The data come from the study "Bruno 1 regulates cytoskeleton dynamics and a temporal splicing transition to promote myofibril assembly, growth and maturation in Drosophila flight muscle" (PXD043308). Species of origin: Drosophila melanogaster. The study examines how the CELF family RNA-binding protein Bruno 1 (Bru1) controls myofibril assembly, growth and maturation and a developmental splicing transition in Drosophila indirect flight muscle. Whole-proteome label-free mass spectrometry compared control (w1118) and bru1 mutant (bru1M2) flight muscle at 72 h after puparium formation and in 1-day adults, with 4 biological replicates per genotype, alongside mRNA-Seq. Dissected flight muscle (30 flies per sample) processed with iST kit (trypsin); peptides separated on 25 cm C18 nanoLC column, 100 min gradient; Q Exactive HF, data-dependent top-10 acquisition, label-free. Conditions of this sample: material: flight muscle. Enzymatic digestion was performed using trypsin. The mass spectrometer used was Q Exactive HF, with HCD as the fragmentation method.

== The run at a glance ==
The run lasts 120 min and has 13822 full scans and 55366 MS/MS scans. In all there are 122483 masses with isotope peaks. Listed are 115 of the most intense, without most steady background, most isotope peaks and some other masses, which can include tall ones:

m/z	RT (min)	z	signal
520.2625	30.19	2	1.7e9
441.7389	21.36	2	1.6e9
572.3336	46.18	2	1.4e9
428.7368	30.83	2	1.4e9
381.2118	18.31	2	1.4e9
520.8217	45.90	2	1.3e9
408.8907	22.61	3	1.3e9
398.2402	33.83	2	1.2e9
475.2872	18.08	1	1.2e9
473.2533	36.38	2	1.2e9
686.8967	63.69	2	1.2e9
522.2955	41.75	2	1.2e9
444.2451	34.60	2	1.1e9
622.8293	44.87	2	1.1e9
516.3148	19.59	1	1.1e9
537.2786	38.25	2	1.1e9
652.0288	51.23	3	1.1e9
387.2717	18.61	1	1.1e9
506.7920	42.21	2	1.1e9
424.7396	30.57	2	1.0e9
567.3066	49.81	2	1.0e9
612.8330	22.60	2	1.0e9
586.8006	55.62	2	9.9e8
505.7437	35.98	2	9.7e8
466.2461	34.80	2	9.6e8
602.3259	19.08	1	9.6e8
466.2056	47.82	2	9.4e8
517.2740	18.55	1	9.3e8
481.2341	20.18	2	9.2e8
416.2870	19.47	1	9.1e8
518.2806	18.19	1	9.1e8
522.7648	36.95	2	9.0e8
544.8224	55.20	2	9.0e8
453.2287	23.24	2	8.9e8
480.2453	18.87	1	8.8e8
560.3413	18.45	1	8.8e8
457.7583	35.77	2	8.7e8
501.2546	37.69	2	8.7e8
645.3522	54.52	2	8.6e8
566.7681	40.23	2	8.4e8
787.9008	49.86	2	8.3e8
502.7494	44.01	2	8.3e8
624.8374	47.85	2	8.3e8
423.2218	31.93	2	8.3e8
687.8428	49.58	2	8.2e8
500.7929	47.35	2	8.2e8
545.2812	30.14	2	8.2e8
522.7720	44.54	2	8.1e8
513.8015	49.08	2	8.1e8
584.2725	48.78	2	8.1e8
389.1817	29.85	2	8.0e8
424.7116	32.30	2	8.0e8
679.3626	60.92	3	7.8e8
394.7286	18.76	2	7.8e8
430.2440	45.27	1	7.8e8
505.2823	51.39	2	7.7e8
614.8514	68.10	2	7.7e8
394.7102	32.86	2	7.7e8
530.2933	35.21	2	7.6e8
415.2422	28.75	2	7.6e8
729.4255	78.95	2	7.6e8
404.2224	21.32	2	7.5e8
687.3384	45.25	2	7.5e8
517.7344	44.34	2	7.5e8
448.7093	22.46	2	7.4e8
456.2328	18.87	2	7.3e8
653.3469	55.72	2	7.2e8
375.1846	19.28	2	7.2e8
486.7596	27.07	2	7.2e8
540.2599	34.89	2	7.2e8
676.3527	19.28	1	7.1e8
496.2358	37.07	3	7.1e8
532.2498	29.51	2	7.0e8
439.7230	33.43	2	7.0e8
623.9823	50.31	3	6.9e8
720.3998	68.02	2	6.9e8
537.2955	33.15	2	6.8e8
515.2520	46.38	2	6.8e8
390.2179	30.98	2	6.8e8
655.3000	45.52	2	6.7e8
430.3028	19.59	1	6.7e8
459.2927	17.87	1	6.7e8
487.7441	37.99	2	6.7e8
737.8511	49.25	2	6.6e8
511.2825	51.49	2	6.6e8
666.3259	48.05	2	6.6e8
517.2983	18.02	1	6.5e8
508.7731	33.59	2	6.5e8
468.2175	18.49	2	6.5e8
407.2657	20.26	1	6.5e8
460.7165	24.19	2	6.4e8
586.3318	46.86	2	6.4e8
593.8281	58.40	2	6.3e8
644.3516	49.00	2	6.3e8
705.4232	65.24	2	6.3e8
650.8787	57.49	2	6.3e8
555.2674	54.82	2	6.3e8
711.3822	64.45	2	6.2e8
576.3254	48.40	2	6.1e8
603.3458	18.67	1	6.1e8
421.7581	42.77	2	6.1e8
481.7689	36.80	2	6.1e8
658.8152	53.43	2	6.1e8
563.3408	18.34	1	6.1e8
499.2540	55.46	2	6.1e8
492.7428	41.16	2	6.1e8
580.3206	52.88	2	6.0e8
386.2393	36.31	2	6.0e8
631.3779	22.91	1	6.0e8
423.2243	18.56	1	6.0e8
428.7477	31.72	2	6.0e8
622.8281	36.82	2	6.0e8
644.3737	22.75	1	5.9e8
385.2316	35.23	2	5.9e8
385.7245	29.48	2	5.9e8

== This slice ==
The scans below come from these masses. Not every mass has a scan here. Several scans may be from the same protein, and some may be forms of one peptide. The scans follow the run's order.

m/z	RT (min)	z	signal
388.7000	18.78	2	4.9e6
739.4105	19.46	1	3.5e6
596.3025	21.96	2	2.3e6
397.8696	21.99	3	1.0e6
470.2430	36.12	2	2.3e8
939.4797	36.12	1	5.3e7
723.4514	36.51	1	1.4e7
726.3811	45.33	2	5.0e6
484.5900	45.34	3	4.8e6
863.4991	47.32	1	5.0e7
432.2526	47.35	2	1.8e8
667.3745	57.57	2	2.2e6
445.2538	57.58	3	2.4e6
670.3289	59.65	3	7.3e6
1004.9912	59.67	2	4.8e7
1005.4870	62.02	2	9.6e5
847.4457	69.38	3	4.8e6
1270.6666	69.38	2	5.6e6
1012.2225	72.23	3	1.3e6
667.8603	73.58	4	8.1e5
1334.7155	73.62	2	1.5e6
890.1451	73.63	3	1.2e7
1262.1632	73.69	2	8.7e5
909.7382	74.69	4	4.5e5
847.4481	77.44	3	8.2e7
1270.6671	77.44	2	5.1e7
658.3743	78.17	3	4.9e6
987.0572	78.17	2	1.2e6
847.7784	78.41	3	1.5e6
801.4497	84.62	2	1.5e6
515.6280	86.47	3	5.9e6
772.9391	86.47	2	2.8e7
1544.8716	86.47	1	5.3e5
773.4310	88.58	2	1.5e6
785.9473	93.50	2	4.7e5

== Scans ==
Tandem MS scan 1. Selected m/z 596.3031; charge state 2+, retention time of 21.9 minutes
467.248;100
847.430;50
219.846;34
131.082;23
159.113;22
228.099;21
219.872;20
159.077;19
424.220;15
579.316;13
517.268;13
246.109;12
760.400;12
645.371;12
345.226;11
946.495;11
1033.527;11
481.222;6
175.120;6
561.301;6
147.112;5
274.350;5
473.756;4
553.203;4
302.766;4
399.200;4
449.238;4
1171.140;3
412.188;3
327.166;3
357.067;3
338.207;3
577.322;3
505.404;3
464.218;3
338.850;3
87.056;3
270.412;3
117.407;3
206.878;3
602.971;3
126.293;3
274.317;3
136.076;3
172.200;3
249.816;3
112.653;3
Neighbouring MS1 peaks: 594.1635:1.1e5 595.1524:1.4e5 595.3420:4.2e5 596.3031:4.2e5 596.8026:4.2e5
Fragment assignments:
175.12: y_1
345.23: y_3
645.37: y_5
760.40: y_6
847.43: y_7
424.22: y_7++
946.50: y_8
473.76: y_8++
1033.53: y_9
517.27: y_9++
159.08: b_2
246.11: b_3
228.10: b_3-H2O
327.17: b_4-H2O
131.08: a_2
Rank 1: SASVSDK[+57.0215]DVAR (confidence 75%)
Protein: AT02348p (UQCR-C2, Q9VV75), if the peptide is right

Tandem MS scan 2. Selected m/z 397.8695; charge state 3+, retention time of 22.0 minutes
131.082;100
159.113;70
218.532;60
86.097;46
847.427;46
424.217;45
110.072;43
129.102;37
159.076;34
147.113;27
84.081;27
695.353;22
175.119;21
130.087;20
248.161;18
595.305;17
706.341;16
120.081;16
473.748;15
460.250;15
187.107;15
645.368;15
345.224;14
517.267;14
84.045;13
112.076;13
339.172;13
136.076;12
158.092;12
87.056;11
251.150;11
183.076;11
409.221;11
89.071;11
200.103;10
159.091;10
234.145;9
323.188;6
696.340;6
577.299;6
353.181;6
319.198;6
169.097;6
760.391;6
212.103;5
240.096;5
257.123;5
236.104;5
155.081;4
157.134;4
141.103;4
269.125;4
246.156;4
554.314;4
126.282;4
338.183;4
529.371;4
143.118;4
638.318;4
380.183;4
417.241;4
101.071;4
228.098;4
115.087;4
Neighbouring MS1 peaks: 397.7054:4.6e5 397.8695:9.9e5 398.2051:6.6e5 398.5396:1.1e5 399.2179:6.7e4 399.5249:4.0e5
Fragment assignments:
175.12: y_1
246.16: y_2
345.22: y_3
460.25: y_4
645.37: y_5
323.19: y_5++
760.39: y_6
847.43: y_7
424.22: y_7++
473.75: y_8++
517.27: y_9++
159.08: b_2
158.09: y_1-NH3
228.10: b_3-H2O
131.08: a_2
Rank 1: SASVSDK[+57.0215]DVAR (confidence 75%)
Protein: AT02348p (UQCR-C2, Q9VV75), if the peptide is right

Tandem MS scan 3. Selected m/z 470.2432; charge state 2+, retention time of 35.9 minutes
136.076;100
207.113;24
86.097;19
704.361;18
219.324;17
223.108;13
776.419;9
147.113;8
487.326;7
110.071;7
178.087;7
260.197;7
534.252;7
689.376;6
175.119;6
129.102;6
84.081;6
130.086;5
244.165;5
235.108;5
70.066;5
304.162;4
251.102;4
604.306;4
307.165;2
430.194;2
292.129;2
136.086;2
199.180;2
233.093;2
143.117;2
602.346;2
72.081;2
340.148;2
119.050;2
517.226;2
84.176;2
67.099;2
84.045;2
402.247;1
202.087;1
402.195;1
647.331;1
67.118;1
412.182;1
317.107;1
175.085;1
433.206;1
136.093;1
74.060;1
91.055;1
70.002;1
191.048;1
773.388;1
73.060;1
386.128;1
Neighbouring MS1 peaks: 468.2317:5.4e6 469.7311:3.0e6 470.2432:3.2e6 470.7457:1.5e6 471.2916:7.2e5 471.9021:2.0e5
Fragment assignments:
147.11: y_1
260.20: y_2
487.33: y_5
244.17: y_5++
602.35: y_6
689.38: y_7
776.42: y_8
251.10: b_2
129.10: y_1-H2O
130.09: y_1-NH3
233.09: b_2-H2O
223.11: a_2
317.11: internal-SDGG
84.08: imm K-NH3
86.10: imm L/I
136.08: imm Y
Rank 1: YSSDGGLIK (confidence 99%)
Protein: AT02348p (UQCR-C2, Q9VV75)
Probable co-eluting peptide: AYGLTEER/2 at m/z 469.73, with y_1 175.12, b_2 235.11, b_3 292.13, y_2 304.16, y_3 433.21, y_4 534.25, y_5 647.33, y_6 704.36

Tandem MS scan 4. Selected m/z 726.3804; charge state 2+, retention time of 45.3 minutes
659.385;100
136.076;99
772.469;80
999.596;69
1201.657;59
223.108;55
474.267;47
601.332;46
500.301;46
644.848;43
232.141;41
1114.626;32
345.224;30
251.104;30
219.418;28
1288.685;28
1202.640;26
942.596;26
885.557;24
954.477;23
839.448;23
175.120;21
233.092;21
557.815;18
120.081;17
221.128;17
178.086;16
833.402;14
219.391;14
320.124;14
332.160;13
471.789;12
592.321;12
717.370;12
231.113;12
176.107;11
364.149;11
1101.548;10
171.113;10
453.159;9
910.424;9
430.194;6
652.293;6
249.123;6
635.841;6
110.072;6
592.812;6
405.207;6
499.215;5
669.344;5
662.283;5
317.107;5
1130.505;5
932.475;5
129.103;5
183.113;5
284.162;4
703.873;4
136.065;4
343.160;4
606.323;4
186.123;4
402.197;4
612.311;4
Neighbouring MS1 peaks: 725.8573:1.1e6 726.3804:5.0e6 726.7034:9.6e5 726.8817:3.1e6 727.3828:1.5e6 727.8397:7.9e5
Against scan 3, the neutral mass is about 512.27 Da heavier. Shared peaks include that scan's b_2. Moved by the same mass, divided by the ion's charge: scan 3's y_1 to 659.39 (y_5 here), y_2 to 772.47 (y_6 here), y_5 to 999.60 (y_9 here), y_5++ to 500.30 (y_9++ here), y_6 to 1114.63 (y_10 here).
Fragment assignments:
175.12: y_1
232.14: y_2
345.22: y_3
474.27: y_4
659.39: y_5
772.47: y_6
885.56: y_7
471.79: y_8++
999.60: y_9
500.30: y_9++
1114.63: y_10
557.82: y_10++
1201.66: y_11
601.33: y_11++
1288.69: y_12
644.85: y_12++
251.10: b_2
453.16: b_4
592.32: y_11-H2O++
592.81: y_11-NH3++
635.84: y_12-H2O++
233.09: b_2-H2O
320.12: b_3-H2O
662.28: b_7-H2O
223.11: a_2
717.37: precursor-H2O++
171.11: internal-GL
317.11: internal-SDGG
343.16: internal-DGGL
136.08: imm Y
Rank 1: YSSDGGLIK[+57.0215]EIGR (confidence 75%)
Protein: AT02348p (UQCR-C2, Q9VV75), if the peptide is right

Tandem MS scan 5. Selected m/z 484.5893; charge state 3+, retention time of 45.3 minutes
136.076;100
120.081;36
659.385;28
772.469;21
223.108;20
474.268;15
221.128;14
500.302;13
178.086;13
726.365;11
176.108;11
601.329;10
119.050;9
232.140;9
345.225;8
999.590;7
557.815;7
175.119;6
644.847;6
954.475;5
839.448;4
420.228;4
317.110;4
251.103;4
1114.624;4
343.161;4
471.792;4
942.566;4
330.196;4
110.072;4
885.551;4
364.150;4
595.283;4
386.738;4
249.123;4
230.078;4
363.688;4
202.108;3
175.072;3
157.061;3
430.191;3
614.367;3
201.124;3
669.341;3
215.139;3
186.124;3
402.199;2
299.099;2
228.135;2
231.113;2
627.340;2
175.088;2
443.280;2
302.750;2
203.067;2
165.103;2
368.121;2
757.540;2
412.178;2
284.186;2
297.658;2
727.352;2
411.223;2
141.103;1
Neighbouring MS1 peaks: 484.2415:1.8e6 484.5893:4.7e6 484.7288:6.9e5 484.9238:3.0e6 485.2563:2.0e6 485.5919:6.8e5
Against scan 3, this peptide measures about 512.27 Da heavier. Recurring here: scan 3's b_2. Shifted by that mass, divided by the ion's charge: that scan's y_1 to 659.39 (y_5 here), y_2 to 772.47 (y_6 here), y_5 to 999.59 (y_9 here), y_5++ to 500.30 (y_9++ here), y_6 to 1114.62 (y_10 here).
Fragment assignments:
175.12: y_1
232.14: y_2
345.23: y_3
474.27: y_4
659.39: y_5
330.20: y_5++
772.47: y_6
386.74: y_6++
885.55: y_7
443.28: y_7++
942.57: y_8
471.79: y_8++
999.59: y_9
500.30: y_9++
1114.62: y_10
557.82: y_10++
601.33: y_11++
644.85: y_12++
251.10: b_2
223.11: a_2
157.06: internal-SS-H2O
175.07: internal-SS
203.07: internal-SD
228.14: internal-GGL
230.08: internal-DGG
317.11: internal-SDGG
343.16: internal-DGGL
136.08: imm Y
Rank 1: YSSDGGLIK[+57.0215]EIGR (confidence 90%)
Protein: AT02348p (UQCR-C2, Q9VV75)

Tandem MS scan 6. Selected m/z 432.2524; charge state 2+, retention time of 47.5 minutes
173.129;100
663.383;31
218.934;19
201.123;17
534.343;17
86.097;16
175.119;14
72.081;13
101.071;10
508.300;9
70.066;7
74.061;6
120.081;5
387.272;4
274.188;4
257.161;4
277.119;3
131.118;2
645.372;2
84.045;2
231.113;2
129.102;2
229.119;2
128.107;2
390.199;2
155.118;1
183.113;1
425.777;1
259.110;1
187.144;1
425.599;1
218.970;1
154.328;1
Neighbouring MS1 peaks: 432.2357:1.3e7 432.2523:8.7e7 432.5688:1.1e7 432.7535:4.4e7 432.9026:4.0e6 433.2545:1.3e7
Fragment assignments:
175.12: y_1
274.19: y_2
387.27: y_3
534.34: y_4
663.38: y_5
201.12: b_2
257.16: y_2-NH3
645.37: y_5-H2O
183.11: b_2-H2O
74.06: a_1
173.13: a_2
229.12: internal-VE
259.11: internal-EF-H2O
277.12: internal-EF
72.08: imm V
84.05: imm E-H2O
86.10: imm L/I
120.08: imm F
Rank 1: TVEFLVR (confidence 99%)
Protein: AT02348p (UQCR-C2, Q9VV75)

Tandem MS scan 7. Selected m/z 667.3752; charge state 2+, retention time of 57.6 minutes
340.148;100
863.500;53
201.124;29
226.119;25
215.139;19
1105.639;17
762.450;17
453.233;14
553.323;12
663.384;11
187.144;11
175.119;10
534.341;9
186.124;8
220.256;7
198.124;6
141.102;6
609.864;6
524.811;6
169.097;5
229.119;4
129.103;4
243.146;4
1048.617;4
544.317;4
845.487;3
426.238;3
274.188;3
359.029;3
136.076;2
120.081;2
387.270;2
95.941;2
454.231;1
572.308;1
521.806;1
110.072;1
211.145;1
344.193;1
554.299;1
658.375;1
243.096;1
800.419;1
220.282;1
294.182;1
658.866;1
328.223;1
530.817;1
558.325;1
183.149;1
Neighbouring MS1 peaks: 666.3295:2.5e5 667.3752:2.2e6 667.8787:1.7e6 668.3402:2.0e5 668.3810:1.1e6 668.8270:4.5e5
Against scan 6, this peptide measures about 470.25 Da heavier. Shared peaks include scan 6's y_1, y_2, y_3, y_4 and y_5.
Fragment assignments:
175.12: y_1
274.19: y_2
387.27: y_3
534.34: y_4
663.38: y_5
762.45: y_6
863.50: y_7
1048.62: y_8
524.81: y_8++
1105.64: y_9
553.32: y_9++
609.86: y_10++
229.12: b_2
572.31: b_5
800.42: b_7
845.49: y_7-H2O
544.32: y_9-H2O++
454.23: b_4-NH3
554.30: b_5-H2O
201.12: a_2
658.38: precursor-H2O++
658.87: precursor-NH3++
243.15: internal-GK[+57.0215]
344.19: internal-GK[+57.0215]T
120.08: imm F
Rank 1: DIGK[+57.0215]TVEFLVR (confidence 90%)
Protein: AT02348p (UQCR-C2, Q9VV75)

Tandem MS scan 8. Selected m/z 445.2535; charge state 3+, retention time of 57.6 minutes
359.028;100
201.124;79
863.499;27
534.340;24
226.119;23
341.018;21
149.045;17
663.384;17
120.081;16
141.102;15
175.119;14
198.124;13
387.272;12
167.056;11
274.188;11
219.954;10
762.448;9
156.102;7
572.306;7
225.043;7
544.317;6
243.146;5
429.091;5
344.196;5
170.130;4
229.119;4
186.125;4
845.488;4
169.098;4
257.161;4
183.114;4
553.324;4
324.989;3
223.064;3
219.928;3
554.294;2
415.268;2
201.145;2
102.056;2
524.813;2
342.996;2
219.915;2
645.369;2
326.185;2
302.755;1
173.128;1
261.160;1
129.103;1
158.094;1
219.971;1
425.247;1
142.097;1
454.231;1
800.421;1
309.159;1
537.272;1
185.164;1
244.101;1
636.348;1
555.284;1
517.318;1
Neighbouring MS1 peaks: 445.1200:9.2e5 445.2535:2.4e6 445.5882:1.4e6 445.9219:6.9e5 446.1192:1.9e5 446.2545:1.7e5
The same neutral mass as scan 7, in a different charge state and at about the same time. Shared peaks include that scan's y_2, y_3, y_4, y_5, y_6, y_7, y_8++ and y_9++.
Fragment assignments:
175.12: y_1
274.19: y_2
387.27: y_3
534.34: y_4
663.38: y_5
762.45: y_6
863.50: y_7
524.81: y_8++
553.32: y_9++
229.12: b_2
572.31: b_5
800.42: b_7
158.09: y_1-NH3
257.16: y_2-NH3
517.32: y_4-NH3
645.37: y_5-H2O
845.49: y_7-H2O
544.32: y_9-H2O++
454.23: b_4-NH3
554.29: b_5-H2O
555.28: b_5-NH3
201.12: a_2
243.15: internal-GK[+57.0215]
261.16: internal-FL
326.19: internal-GK[+57.0215]T-H2O
344.20: internal-GK[+57.0215]T
102.06: imm E
120.08: imm F
Rank 1: DIGK[+57.0215]TVEFLVR (confidence 90%)
Protein: AT02348p (UQCR-C2, Q9VV75)

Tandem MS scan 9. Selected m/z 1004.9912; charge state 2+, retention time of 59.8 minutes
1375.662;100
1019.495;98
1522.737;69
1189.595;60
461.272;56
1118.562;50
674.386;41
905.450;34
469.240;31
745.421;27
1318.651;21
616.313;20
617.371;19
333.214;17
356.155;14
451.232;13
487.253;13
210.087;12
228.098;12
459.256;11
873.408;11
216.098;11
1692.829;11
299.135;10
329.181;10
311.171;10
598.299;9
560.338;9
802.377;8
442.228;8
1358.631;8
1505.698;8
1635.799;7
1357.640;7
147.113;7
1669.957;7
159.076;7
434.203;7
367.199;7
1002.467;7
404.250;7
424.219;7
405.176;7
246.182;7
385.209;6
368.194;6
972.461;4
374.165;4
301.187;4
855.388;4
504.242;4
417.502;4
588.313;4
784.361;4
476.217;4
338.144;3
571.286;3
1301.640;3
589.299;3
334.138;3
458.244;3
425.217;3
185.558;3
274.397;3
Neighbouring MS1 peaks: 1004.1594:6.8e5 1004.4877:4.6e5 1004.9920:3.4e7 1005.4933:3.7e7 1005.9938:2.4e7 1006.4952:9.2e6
Fragment assignments:
147.11: y_1
246.18: y_2
333.21: y_3
404.25: y_4
461.27: y_5
560.34: y_6
617.37: y_7
674.39: y_8
745.42: y_9
905.45: y_10
1019.50: y_11
1118.56: y_12
1189.60: y_13
1318.65: y_14
1375.66: y_15
1522.74: y_16
1635.80: y_17
1692.83: y_18
159.08: b_2
374.17: b_5
487.25: b_6
1002.47: y_11-NH3
1357.64: y_15-H2O
1358.63: y_15-NH3
1505.70: y_16-NH3
228.10: b_3-H2O
299.14: b_4-H2O
356.16: b_5-H2O
469.24: b_6-H2O
616.31: b_7-H2O
802.38: b_9-H2O
873.41: b_10-H2O
459.26: a_6
216.10: internal-SAG
329.18: internal-SAGL
334.14: internal-FGE
405.18: internal-FGEA
Rank 1: GTSAGLFGEAVNC[+57.0215]AGGVGASVK (confidence 99%)
Protein: AT02348p (UQCR-C2, Q9VV75)

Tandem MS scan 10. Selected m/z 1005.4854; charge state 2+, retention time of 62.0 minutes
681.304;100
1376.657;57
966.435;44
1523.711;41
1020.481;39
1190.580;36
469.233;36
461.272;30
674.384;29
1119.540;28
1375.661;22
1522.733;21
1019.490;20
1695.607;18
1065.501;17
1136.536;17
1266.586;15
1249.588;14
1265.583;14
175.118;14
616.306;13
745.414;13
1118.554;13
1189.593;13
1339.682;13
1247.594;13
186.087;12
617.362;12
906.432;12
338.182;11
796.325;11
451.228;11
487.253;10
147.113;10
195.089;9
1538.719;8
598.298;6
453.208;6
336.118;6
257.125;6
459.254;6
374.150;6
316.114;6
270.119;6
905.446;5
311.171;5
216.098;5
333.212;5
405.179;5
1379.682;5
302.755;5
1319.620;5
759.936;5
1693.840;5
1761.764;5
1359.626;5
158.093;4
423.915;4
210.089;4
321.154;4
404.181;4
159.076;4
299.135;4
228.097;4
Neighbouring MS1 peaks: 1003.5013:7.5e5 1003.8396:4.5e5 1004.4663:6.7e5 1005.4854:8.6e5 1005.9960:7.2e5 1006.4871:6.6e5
Relative to scan 9, this peptide measures about 0.99 Da heavier. The peaks in common include scan 9's b_6, y_1, y_3, y_5, y_7, y_8, y_9 and y_10. Moved by the same mass: scan 9's y_11 to 1020.48, y_12 to 1119.54, y_13 to 1190.58, y_14 to 1319.62, y_15 to 1376.66.
Fragment assignments:
147.11: y_1
333.21: y_3
461.27: y_5
617.36: y_7
674.38: y_8
745.41: y_9
905.45: y_10
1020.48: y_11
1119.54: y_12
1190.58: y_13
1319.62: y_14
1376.66: y_15
1523.71: y_16
1693.84: y_18
159.08: b_2
487.25: b_6
1359.63: y_15-NH3
228.10: b_3-H2O
299.14: b_4-H2O
469.23: b_6-H2O
616.31: b_7-H2O
459.25: a_6
186.09: internal-AGG
216.10: internal-SAG
405.18: internal-FGEA
Rank 1: GTSAGLFGEAVN[+0.9840]C[+57.0215]AGGVGASVK (confidence 98%)
Protein: AT02348p (UQCR-C2, Q9VV75)

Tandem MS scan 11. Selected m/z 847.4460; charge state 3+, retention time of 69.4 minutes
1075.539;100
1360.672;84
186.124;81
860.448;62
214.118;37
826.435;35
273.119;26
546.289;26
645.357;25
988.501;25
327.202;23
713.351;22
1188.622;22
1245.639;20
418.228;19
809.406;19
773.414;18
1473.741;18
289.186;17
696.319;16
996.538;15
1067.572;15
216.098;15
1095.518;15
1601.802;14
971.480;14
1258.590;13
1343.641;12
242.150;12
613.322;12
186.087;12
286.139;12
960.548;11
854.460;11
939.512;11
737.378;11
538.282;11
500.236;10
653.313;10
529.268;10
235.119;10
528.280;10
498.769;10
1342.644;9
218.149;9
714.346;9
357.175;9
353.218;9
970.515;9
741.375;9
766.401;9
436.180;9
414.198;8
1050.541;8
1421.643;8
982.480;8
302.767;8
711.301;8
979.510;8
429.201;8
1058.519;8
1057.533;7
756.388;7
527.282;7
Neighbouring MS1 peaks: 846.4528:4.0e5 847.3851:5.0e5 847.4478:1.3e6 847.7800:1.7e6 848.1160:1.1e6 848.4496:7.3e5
Fragment assignments:
218.15: y_2
289.19: y_3
418.23: y_4
546.29: y_5
645.36: y_6
773.41: y_7
860.45: y_8
988.50: y_9
1075.54: y_10
1188.62: y_11
1245.64: y_12
1360.67: y_13
1473.74: y_14
737.38: y_14++
1601.80: y_16
214.12: b_2
327.20: b_3
527.28: b_5
713.35: b_7
826.44: b_8
939.51: b_9
996.54: b_10
1067.57: b_11
528.28: y_5-H2O
529.27: y_5-NH3
756.39: y_7-NH3
971.48: y_9-NH3
1057.53: y_10-H2O
1058.52: y_10-NH3
1342.64: y_13-H2O
1343.64: y_13-NH3
696.32: b_7-NH3
809.41: b_8-NH3
979.51: b_10-NH3
1050.54: b_11-NH3
186.12: a_2
216.10: internal-SQ
242.15: internal-LGA
286.14: internal-IDG
357.18: internal-VQE
Rank 1: NVLEADALLGAIDGISQSQVQEAAK (confidence 99%)
Protein: AT02348p (UQCR-C2, Q9VV75)

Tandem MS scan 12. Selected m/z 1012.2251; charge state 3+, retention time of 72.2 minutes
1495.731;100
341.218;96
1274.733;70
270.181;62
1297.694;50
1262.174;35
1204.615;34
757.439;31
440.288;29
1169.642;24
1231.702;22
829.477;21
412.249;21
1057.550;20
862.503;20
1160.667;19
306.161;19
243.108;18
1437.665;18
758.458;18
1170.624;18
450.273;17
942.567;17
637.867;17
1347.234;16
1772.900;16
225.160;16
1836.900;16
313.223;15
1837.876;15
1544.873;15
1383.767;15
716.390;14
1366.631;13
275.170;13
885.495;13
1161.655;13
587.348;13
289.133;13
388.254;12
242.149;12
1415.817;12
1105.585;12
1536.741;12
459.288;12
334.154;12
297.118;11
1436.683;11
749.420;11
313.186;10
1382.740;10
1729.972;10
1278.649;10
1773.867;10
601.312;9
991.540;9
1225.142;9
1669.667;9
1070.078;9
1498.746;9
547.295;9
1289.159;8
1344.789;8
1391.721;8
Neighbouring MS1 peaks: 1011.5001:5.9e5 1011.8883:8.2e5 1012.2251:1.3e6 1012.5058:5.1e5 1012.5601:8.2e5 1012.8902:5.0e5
Fragment assignments:
275.17: y_3
388.25: y_4
459.29: y_5
587.35: y_6
716.39: y_7
829.48: y_8
942.57: y_9
1160.67: y_11
1231.70: y_12
1344.79: y_13
1415.82: y_14
1544.87: y_15
991.54: y_18++
270.18: b_3
341.22: b_4
440.29: b_5
1225.14: y_24-H2O++
1289.16: y_26-H2O++
313.22: a_4
242.15: internal-AVA
243.11: internal-GQG
313.19: internal-QAL
Rank 1: AVVAVAGQGAAASNHK[+58.0055]EALAFAILEQALGAK (confidence 35%)
Protein: AT02348p (UQCR-C2, Q9VV75), if the peptide is right

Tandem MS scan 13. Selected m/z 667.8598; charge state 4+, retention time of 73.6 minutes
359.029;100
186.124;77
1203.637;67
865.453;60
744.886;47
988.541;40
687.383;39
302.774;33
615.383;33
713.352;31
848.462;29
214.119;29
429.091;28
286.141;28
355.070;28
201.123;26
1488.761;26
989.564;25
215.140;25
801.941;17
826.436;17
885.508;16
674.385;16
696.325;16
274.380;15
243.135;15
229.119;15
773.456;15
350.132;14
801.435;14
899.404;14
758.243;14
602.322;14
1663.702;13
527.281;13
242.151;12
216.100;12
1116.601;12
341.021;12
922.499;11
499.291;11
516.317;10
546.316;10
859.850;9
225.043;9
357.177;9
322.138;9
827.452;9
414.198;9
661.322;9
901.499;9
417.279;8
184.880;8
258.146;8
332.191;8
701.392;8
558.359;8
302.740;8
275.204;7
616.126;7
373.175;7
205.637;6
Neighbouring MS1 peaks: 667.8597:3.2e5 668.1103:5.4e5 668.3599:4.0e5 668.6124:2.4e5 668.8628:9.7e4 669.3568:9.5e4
Against scan 11, this peptide measures about 128.09 Da heavier. The peaks in common include scan 11's b_2, b_5, b_7 and b_8. Moved by the same mass: scan 11's y_3 to 417.28 (y_4 here), y_4 to 546.32 (y_5 here), y_5 to 674.39 (y_6 here), y_6 to 773.46 (y_7 here), y_7 to 901.50 (y_8 here).
Fragment assignments:
275.20: y_2
417.28: y_4
546.32: y_5
674.39: y_6
773.46: y_7
901.50: y_8
988.54: y_9
1116.60: y_10
1203.64: y_11
602.32: y_11++
687.38: y_13++
1488.76: y_14
744.89: y_14++
801.44: y_15++
865.45: y_17++
214.12: b_2
527.28: b_5
713.35: b_7
826.44: b_8
696.33: b_7-NH3
922.50: b_9-NH3
186.12: a_2
499.29: a_5
201.12: internal-IS
215.14: internal-LE-CO
216.10: internal-SQ
229.12: internal-ID
242.15: internal-LGA
243.14: internal-LE
258.15: internal-GIS
286.14: internal-IDG
357.18: internal-VQE
801.94: y_15++ iso1
Rank 1: NVLEADALLGAIDGISQSQVQEAAKK (confidence 99%)
Protein: AT02348p (UQCR-C2, Q9VV75)

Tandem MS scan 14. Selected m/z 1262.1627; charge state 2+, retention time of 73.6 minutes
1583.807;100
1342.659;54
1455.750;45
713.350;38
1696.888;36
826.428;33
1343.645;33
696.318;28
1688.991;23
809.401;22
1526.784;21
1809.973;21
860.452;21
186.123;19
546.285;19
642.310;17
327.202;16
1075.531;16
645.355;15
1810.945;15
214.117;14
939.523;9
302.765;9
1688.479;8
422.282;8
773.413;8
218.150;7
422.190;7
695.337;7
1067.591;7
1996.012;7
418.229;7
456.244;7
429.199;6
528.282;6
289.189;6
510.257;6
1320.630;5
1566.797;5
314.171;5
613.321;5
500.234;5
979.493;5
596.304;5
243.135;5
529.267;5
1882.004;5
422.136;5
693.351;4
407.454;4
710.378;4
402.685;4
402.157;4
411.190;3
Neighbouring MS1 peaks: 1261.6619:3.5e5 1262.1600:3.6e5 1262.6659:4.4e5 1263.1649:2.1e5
Fragment assignments: none made
Rank 1: unassigned

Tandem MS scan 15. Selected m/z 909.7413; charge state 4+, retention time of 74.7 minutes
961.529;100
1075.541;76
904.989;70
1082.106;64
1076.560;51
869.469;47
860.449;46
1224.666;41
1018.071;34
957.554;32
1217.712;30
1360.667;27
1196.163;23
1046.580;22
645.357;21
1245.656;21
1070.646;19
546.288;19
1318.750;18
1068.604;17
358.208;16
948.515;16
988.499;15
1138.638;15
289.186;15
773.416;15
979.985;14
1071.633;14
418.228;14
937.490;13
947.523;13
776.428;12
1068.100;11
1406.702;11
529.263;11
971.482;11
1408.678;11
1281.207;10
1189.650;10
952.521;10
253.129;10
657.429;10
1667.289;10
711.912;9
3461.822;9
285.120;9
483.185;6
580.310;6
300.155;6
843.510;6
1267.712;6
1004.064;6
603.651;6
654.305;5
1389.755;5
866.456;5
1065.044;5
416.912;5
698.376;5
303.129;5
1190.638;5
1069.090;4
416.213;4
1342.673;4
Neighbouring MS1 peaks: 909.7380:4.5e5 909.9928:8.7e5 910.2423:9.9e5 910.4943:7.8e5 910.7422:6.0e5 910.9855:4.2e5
Relative to scan 11, this peptide measures about 1095.62 Da heavier. Recurring here: scan 11's y_5, y_6, y_7, y_8, y_9, y_10, y_12 and y_13.
Fragment assignments:
289.19: y_3
418.23: y_4
546.29: y_5
645.36: y_6
773.42: y_7
860.45: y_8
988.50: y_9
1075.54: y_10
1245.66: y_12
1360.67: y_13
300.16: b_3
711.91: b_13++
776.43: b_14++
869.47: b_16++
904.99: b_17++
603.65: b_17+++
961.53: b_18++
1018.07: b_19++
1046.58: b_20++
1082.11: b_21++
1138.64: b_22++
1196.16: b_23++
1224.67: b_24++
1281.21: b_25++
529.26: y_5-NH3
971.48: y_9-NH3
1342.67: y_13-H2O
952.52: b_18-H2O++
285.12: internal-SQS-H2O
303.13: internal-SQS
416.21: internal-ISQS
Rank 1: EIGRQAALTRNVLEADALLGAIDGISQSQVQEAAK (confidence 99%)
Protein: AT02348p (UQCR-C2, Q9VV75)

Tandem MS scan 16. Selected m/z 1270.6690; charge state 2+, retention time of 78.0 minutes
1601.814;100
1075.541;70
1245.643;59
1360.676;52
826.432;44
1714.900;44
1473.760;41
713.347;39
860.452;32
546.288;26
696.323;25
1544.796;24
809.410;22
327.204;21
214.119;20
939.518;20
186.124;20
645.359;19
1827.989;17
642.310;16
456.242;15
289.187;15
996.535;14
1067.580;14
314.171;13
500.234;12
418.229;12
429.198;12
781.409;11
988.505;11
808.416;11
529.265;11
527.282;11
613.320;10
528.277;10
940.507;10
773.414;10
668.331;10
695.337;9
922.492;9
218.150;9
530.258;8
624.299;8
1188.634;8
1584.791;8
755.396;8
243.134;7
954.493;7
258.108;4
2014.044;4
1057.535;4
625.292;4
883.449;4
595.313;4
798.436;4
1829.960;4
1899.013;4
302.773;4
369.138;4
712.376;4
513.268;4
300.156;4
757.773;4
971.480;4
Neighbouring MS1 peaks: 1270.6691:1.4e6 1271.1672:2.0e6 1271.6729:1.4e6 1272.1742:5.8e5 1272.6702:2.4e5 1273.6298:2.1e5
Same neutral mass as scan 11, at another charge, but 9 min later. Shared peaks include scan 11's y_8, y_9, y_10, y_11, y_12, y_13, y_14 and y_16.
Fragment assignments:
218.15: y_2
289.19: y_3
418.23: y_4
546.29: y_5
645.36: y_6
773.41: y_7
860.45: y_8
988.51: y_9
1075.54: y_10
1188.63: y_11
1245.64: y_12
1360.68: y_13
1473.76: y_14
1544.80: y_15
1601.81: y_16
1714.90: y_17
1827.99: y_18
1899.01: y_19
2014.04: y_20
214.12: b_2
327.20: b_3
456.24: b_4
527.28: b_5
642.31: b_6
713.35: b_7
826.43: b_8
939.52: b_9
996.54: b_10
1067.58: b_11
528.28: y_5-H2O
529.27: y_5-NH3
755.40: y_7-H2O
971.48: y_9-NH3
1057.54: y_10-H2O
1584.79: y_16-NH3
624.30: b_6-H2O
625.29: b_6-NH3
695.34: b_7-H2O
696.32: b_7-NH3
808.42: b_8-H2O
809.41: b_8-NH3
922.49: b_9-NH3
186.12: a_2
798.44: a_8
243.13: internal-LE
258.11: internal-QE
300.16: internal-DAL
314.17: internal-LEA
429.20: internal-LEAD
Rank 1: NVLEADALLGAIDGISQSQVQEAAK (confidence 99%)
Protein: AT02348p (UQCR-C2, Q9VV75)

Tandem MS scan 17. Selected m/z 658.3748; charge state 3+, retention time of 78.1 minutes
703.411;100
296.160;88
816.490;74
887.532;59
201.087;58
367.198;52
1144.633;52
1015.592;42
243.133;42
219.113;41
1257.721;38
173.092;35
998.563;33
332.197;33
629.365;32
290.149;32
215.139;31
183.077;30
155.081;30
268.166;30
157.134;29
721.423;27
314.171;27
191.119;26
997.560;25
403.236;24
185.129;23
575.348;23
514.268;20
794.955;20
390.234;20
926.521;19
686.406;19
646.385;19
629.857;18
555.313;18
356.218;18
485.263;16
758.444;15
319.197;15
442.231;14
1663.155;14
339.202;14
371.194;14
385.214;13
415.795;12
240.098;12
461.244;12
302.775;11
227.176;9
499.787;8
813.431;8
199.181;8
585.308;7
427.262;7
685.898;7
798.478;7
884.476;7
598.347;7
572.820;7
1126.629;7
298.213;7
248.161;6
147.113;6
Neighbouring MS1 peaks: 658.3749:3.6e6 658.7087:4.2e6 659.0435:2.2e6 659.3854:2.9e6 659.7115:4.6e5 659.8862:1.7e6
Fragment assignments:
147.11: y_1
248.16: y_2
319.20: y_3
390.23: y_4
575.35: y_5
646.39: y_6
703.41: y_7
816.49: y_8
887.53: y_9
1015.59: y_10
1144.63: y_11
572.82: y_11++
1257.72: y_12
629.37: y_12++
685.90: y_13++
721.42: y_14++
794.96: y_15++
201.09: b_2
314.17: b_3
385.21: b_4
798.48: y_8-H2O
998.56: y_10-NH3
499.79: y_10-NH3++
1126.63: y_11-H2O
183.08: b_2-H2O
296.16: b_3-H2O
367.20: b_4-H2O
514.27: b_5-H2O
585.31: b_6-H2O
173.09: a_2
157.13: internal-AL-CO
185.13: internal-AL
191.12: internal-AF-CO
199.18: internal-IL-CO
215.14: internal-LE-CO
219.11: internal-AF
227.18: internal-IL
243.13: internal-LE
290.15: internal-AFA
298.21: internal-AIL
332.20: internal-LAF
356.22: internal-ILE
371.19: internal-LEQ
403.24: internal-ALAF
442.23: internal-LEQA
Rank 1: EALAFAILEQALGAK[+57.0215]AATK (confidence 90%)
Protein: AT02348p (UQCR-C2, Q9VV75)

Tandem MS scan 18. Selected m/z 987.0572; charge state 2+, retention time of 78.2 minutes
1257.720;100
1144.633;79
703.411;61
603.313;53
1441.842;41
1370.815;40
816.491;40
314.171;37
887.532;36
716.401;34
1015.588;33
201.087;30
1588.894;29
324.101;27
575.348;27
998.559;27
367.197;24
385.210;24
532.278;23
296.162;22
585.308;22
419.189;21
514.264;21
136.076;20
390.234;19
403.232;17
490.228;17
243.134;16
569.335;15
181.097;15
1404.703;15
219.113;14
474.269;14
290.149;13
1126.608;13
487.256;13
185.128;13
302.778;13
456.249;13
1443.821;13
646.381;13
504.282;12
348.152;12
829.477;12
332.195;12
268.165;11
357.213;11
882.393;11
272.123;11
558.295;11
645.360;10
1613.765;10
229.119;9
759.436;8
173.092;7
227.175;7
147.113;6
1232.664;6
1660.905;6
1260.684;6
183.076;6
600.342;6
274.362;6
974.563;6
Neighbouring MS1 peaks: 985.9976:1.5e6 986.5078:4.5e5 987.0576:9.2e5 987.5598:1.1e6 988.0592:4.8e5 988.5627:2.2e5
Same neutral mass as scan 17, at another charge and at about the same time. Recurring here: scan 17's y_5, y_6, y_7, y_8, y_9, y_10, y_11 and y_12.
Fragment assignments:
147.11: y_1
390.23: y_4
575.35: y_5
646.38: y_6
703.41: y_7
816.49: y_8
887.53: y_9
1015.59: y_10
1144.63: y_11
1257.72: y_12
1370.82: y_13
1441.84: y_14
1588.89: y_15
201.09: b_2
314.17: b_3
385.21: b_4
532.28: b_5
603.31: b_6
716.40: b_7
829.48: b_8
998.56: y_10-NH3
1126.61: y_11-H2O
183.08: b_2-H2O
296.16: b_3-H2O
367.20: b_4-H2O
514.26: b_5-H2O
585.31: b_6-H2O
173.09: a_2
357.21: a_4
504.28: a_5
185.13: internal-AL
219.11: internal-AF
227.18: internal-IL
243.13: internal-LE
290.15: internal-AFA
332.20: internal-LAF
403.23: internal-ALAF
Rank 1: EALAFAILEQALGAK[+57.0215]AATK (confidence 90%)
Protein: AT02348p (UQCR-C2, Q9VV75)

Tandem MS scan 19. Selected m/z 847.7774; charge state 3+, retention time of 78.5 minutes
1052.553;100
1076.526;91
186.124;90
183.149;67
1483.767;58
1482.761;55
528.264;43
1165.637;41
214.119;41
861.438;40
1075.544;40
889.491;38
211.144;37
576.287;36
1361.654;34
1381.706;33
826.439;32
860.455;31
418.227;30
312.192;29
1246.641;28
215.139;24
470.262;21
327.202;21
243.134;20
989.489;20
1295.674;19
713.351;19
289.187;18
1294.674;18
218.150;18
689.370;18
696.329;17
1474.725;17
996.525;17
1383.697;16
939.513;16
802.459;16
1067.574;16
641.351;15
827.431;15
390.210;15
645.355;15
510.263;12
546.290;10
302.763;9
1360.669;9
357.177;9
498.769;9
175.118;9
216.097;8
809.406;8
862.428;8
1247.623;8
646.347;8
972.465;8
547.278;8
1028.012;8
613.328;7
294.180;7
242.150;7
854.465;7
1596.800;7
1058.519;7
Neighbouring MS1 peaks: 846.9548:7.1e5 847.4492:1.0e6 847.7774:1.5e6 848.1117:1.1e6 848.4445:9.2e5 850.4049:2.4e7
Relative to scan 16, this peptide measures about 0.99 Da heavier. The peaks in common include scan 16's b_9, b_10, b_11, y_2, y_3, y_4, y_5 and y_6. Moved by the same mass: scan 16's y_8 to 861.44, y_9 to 989.49, y_10 to 1076.53, y_12 to 1246.64, y_13 to 1361.65.
Fragment assignments:
218.15: y_2
289.19: y_3
418.23: y_4
546.29: y_5
645.36: y_6
861.44: y_8
989.49: y_9
1076.53: y_10
1246.64: y_12
1361.65: y_13
1474.73: y_14
214.12: b_2
327.20: b_3
713.35: b_7
826.44: b_8
939.51: b_9
996.53: b_10
1067.57: b_11
1295.67: b_13
972.47: y_9-NH3
1058.52: y_10-H2O
510.26: b_5-NH3
696.33: b_7-NH3
809.41: b_8-NH3
186.12: a_2
215.14: internal-LE-CO
216.10: internal-SQ
242.15: internal-LGA
243.13: internal-LE
357.18: internal-Q[+0.9840]VQ
Rank 1: NVLEADALLGAIDGISQSQ[+0.9840]VQEAAK (confidence 85%); NVLEADALLGAIDGISQ[+0.9840]SQVQEAAK (confidence 10%); NVLEADALLGAIDGISQSQVQ[+0.9840]EAAK (confidence 5%)
The site of the modification is ambiguous.
Protein: AT02348p (UQCR-C2, Q9VV75)

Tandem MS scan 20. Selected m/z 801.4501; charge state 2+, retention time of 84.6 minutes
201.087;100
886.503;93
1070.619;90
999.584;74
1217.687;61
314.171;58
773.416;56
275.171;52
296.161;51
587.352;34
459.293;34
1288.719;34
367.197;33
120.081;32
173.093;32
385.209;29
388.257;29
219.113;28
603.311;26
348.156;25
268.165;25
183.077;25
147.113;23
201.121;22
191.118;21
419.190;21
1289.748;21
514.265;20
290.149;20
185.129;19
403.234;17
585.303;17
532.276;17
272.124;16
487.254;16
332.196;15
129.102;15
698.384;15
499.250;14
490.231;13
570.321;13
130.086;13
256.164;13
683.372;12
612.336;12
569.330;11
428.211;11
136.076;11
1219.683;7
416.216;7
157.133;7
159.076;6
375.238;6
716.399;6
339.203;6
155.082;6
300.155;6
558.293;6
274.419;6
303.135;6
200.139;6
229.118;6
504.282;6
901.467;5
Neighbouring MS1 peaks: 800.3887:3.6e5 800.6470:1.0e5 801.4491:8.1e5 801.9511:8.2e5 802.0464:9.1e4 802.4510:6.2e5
Against scan 18, this peptide measures about 371.21 Da lighter. Shared peaks include that scan's b_2, b_3, b_4, b_5, b_6, b_7 and y_1. Moved by the same mass: scan 18's y_6 to 275.17 (y_3 here), y_11 to 773.42 (y_7 here), y_12 to 886.50 (y_8 here), y_13 to 999.58 (y_9 here), y_14 to 1070.62 (y_10 here).
Fragment assignments:
147.11: y_1
275.17: y_3
388.26: y_4
459.29: y_5
587.35: y_6
773.42: y_7
886.50: y_8
999.58: y_9
1070.62: y_10
1217.69: y_11
1288.72: y_12
201.09: b_2
314.17: b_3
385.21: b_4
532.28: b_5
603.31: b_6
716.40: b_7
129.10: y_1-H2O
130.09: y_1-NH3
200.14: y_2-H2O
201.12: y_2-NH3
570.32: y_6-NH3
183.08: b_2-H2O
296.16: b_3-H2O
367.20: b_4-H2O
514.27: b_5-H2O
585.30: b_6-H2O
698.38: b_7-H2O
173.09: a_2
504.28: a_5
157.13: internal-AL-CO
185.13: internal-AL
191.12: internal-AF-CO
219.11: internal-AF
256.16: internal-ALA
290.15: internal-AFA
300.16: internal-LE[+57.0215]
332.20: internal-LAF
403.23: internal-ALAF
428.21: internal-LE[+57.0215]Q
499.25: internal-LE[+57.0215]QA
120.08: imm F
Rank 1: EALAFAILE[+57.0215]QALGAK (confidence 75%)
Protein: AT02348p (UQCR-C2, Q9VV75), if the peptide is right

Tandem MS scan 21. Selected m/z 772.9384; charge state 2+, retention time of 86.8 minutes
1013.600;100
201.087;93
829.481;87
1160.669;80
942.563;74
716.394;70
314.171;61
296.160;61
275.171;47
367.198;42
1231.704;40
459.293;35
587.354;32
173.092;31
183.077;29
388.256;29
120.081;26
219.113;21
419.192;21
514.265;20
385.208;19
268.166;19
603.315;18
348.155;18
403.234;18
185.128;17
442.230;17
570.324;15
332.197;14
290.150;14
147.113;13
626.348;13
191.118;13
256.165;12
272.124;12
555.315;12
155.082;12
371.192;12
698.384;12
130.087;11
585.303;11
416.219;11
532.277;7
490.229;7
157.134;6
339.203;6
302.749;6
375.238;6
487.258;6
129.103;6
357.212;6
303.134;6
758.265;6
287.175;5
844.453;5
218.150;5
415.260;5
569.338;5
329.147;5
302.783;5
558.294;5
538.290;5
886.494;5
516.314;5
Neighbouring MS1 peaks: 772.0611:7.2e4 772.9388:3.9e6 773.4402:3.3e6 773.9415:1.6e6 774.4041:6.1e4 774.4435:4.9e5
Against scan 18, the neutral mass is about 428.24 Da lighter. Shared peaks include scan 18's b_2, b_3, b_4, b_5, b_6, b_7, b_8 and y_1. Shifted by that mass: scan 18's y_6 to 218.15 (y_2 here), y_7 to 275.17 (y_3 here), y_8 to 388.26 (y_4 here), y_9 to 459.29 (y_5 here), y_10 to 587.35 (y_6 here).
Fragment assignments:
147.11: y_1
218.15: y_2
275.17: y_3
388.26: y_4
459.29: y_5
587.35: y_6
942.56: y_9
1013.60: y_10
1160.67: y_11
1231.70: y_12
201.09: b_2
314.17: b_3
385.21: b_4
532.28: b_5
603.32: b_6
716.39: b_7
829.48: b_8
129.10: y_1-H2O
130.09: y_1-NH3
570.32: y_6-NH3
183.08: b_2-H2O
296.16: b_3-H2O
367.20: b_4-H2O
514.27: b_5-H2O
585.30: b_6-H2O
698.38: b_7-H2O
173.09: a_2
357.21: a_4
157.13: internal-AL-CO
185.13: internal-AL
191.12: internal-AF-CO
219.11: internal-AF
256.17: internal-ALA
290.15: internal-AFA
329.15: internal-EQA
332.20: internal-LAF
371.19: internal-LEQ
403.23: internal-ALAF
442.23: internal-LEQA
120.08: imm F
Rank 1: EALAFAILEQALGAK (confidence 99%)
Protein: AT02348p (UQCR-C2, Q9VV75)

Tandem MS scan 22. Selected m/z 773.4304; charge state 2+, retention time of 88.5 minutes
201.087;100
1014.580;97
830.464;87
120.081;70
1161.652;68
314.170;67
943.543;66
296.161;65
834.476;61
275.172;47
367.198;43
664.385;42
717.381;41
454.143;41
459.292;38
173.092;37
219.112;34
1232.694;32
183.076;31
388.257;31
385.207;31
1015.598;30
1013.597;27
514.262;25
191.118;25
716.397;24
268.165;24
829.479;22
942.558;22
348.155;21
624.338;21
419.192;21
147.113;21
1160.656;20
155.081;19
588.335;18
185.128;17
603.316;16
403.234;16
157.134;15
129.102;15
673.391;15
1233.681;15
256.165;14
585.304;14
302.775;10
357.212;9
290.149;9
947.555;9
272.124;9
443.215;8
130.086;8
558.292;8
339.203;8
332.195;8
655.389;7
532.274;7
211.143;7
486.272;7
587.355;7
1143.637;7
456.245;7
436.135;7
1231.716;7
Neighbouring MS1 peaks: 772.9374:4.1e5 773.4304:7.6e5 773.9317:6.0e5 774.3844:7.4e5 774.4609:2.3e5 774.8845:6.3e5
Compared with scan 21, the neutral mass is about 0.98 Da heavier. Recurring here: that scan's b_5, b_6, b_7, b_8, y_1, y_3, y_4 and y_5. Moved by the same mass: that scan's y_6 to 588.34, y_9 to 943.54, y_10 to 1014.58, y_11 to 1161.65, y_12 to 1232.69.
Fragment assignments:
147.11: y_1
275.17: y_3
388.26: y_4
459.29: y_5
588.34: y_6
717.38: y_7
830.46: y_8
943.54: y_9
1014.58: y_10
1161.65: y_11
1232.69: y_12
673.39: y_13++
201.09: b_2
314.17: b_3
385.21: b_4
532.27: b_5
603.32: b_6
716.40: b_7
829.48: b_8
129.10: y_1-H2O
130.09: y_1-NH3
1143.64: y_11-H2O
664.39: y_13-H2O++
183.08: b_2-H2O
296.16: b_3-H2O
367.20: b_4-H2O
514.26: b_5-H2O
585.30: b_6-H2O
173.09: a_2
357.21: a_4
157.13: internal-AL-CO
185.13: internal-AL
191.12: internal-AF-CO
219.11: internal-AF
256.17: internal-ALA
290.15: internal-AFA
332.20: internal-LAF
403.23: internal-ALAF
443.22: internal-LEQ[+0.9840]A
120.08: imm F
Rank 1: EALAFAILEQ[+0.9840]ALGAK (confidence 99%)
Protein: AT02348p (UQCR-C2, Q9VV75)

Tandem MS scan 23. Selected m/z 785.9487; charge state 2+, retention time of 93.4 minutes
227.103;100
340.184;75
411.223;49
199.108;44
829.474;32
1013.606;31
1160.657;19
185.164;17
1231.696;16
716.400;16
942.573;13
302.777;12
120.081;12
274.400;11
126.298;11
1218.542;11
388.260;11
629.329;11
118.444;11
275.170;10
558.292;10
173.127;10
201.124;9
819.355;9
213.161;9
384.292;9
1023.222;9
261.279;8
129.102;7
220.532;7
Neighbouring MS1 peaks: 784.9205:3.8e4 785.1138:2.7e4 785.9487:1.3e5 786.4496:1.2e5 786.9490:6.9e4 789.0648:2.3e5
Against scan 21, the neutral mass is about 26.02 Da heavier. Recurring here: scan 21's y_3, y_4, y_9, y_10, y_11 and y_12. Moved by the same mass: that scan's b_2 to 227.10, b_3 to 340.18, b_4 to 411.22, b_5 to 558.29, b_6 to 629.33.
Fragment assignments:
275.17: y_3
388.26: y_4
716.40: y_7
829.47: y_8
942.57: y_9
1013.61: y_10
1160.66: y_11
1231.70: y_12
227.10: b_2
340.18: b_3
411.22: b_4
558.29: b_5
629.33: b_6
129.10: y_1-H2O
201.12: y_2-NH3
199.11: a_2
120.08: imm F
Rank 1: [+26.0157]-EALAFAILEQALGAK (confidence 90%)
Protein: AT02348p (UQCR-C2, Q9VV75)

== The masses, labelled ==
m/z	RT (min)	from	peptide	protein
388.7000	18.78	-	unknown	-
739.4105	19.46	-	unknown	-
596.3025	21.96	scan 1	SASVSDK[+57.0215]DVAR (uncertain)	UQCR-C2, if the peptide is right
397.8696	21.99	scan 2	SASVSDK[+57.0215]DVAR (uncertain)	UQCR-C2, if the peptide is right
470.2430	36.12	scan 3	YSSDGGLIK	UQCR-C2
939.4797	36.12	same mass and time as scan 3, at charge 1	YSSDGGLIK	UQCR-C2
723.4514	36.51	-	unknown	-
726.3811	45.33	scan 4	YSSDGGLIK[+57.0215]EIGR (uncertain)	UQCR-C2, if the peptide is right
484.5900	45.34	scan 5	YSSDGGLIK[+57.0215]EIGR	UQCR-C2
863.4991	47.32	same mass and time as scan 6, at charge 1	TVEFLVR	UQCR-C2
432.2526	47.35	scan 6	TVEFLVR	UQCR-C2
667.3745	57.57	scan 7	DIGK[+57.0215]TVEFLVR	UQCR-C2
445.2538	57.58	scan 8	DIGK[+57.0215]TVEFLVR	UQCR-C2
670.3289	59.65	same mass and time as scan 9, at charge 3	GTSAGLFGEAVNC[+57.0215]AGGVGASVK	UQCR-C2
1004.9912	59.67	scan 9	GTSAGLFGEAVNC[+57.0215]AGGVGASVK	UQCR-C2
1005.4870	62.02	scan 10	GTSAGLFGEAVN[+0.9840]C[+57.0215]AGGVGASVK	UQCR-C2
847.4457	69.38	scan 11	NVLEADALLGAIDGISQSQVQEAAK	UQCR-C2
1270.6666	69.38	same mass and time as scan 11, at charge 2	NVLEADALLGAIDGISQSQVQEAAK	UQCR-C2
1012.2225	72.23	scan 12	AVVAVAGQGAAASNHK[+58.0055]EALAFAILEQALGAK (only a guess)	UQCR-C2, if the peptide is right
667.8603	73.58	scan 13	NVLEADALLGAIDGISQSQVQEAAKK	UQCR-C2
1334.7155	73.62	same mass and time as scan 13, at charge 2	NVLEADALLGAIDGISQSQVQEAAKK	UQCR-C2
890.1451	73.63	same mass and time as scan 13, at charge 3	NVLEADALLGAIDGISQSQVQEAAKK	UQCR-C2
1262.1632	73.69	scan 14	unknown	-
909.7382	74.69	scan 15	EIGRQAALTRNVLEADALLGAIDGISQSQVQEAAK	UQCR-C2
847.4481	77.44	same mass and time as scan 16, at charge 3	NVLEADALLGAIDGISQSQVQEAAK	UQCR-C2
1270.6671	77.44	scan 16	NVLEADALLGAIDGISQSQVQEAAK	UQCR-C2
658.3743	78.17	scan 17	EALAFAILEQALGAK[+57.0215]AATK	UQCR-C2
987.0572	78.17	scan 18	EALAFAILEQALGAK[+57.0215]AATK	UQCR-C2
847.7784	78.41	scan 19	NVLEADALLGAIDGISQSQ[+0.9840]VQEAAK (site uncertain)	UQCR-C2
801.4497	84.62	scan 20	EALAFAILE[+57.0215]QALGAK (uncertain)	UQCR-C2, if the peptide is right
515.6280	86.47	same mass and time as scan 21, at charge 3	EALAFAILEQALGAK	UQCR-C2
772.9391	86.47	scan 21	EALAFAILEQALGAK	UQCR-C2
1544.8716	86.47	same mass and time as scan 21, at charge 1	EALAFAILEQALGAK	UQCR-C2
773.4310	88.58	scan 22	EALAFAILEQ[+0.9840]ALGAK	UQCR-C2
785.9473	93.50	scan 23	[+26.0157]-EALAFAILEQALGAK	UQCR-C2

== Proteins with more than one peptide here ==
- Scans 3, 5, 6, 7, 8, 9, 10, 11, 13, 15, 16, 17, 18, 19, 21, 22 and 23: 10 peptides of AT02348p (UQCR-C2, Q9VV75). These scans cover residues 272-290, 292-313, 335-345 and 372-416 of its 440 residues. Scans 1, 2, 4, 12 and 20 may belong here too.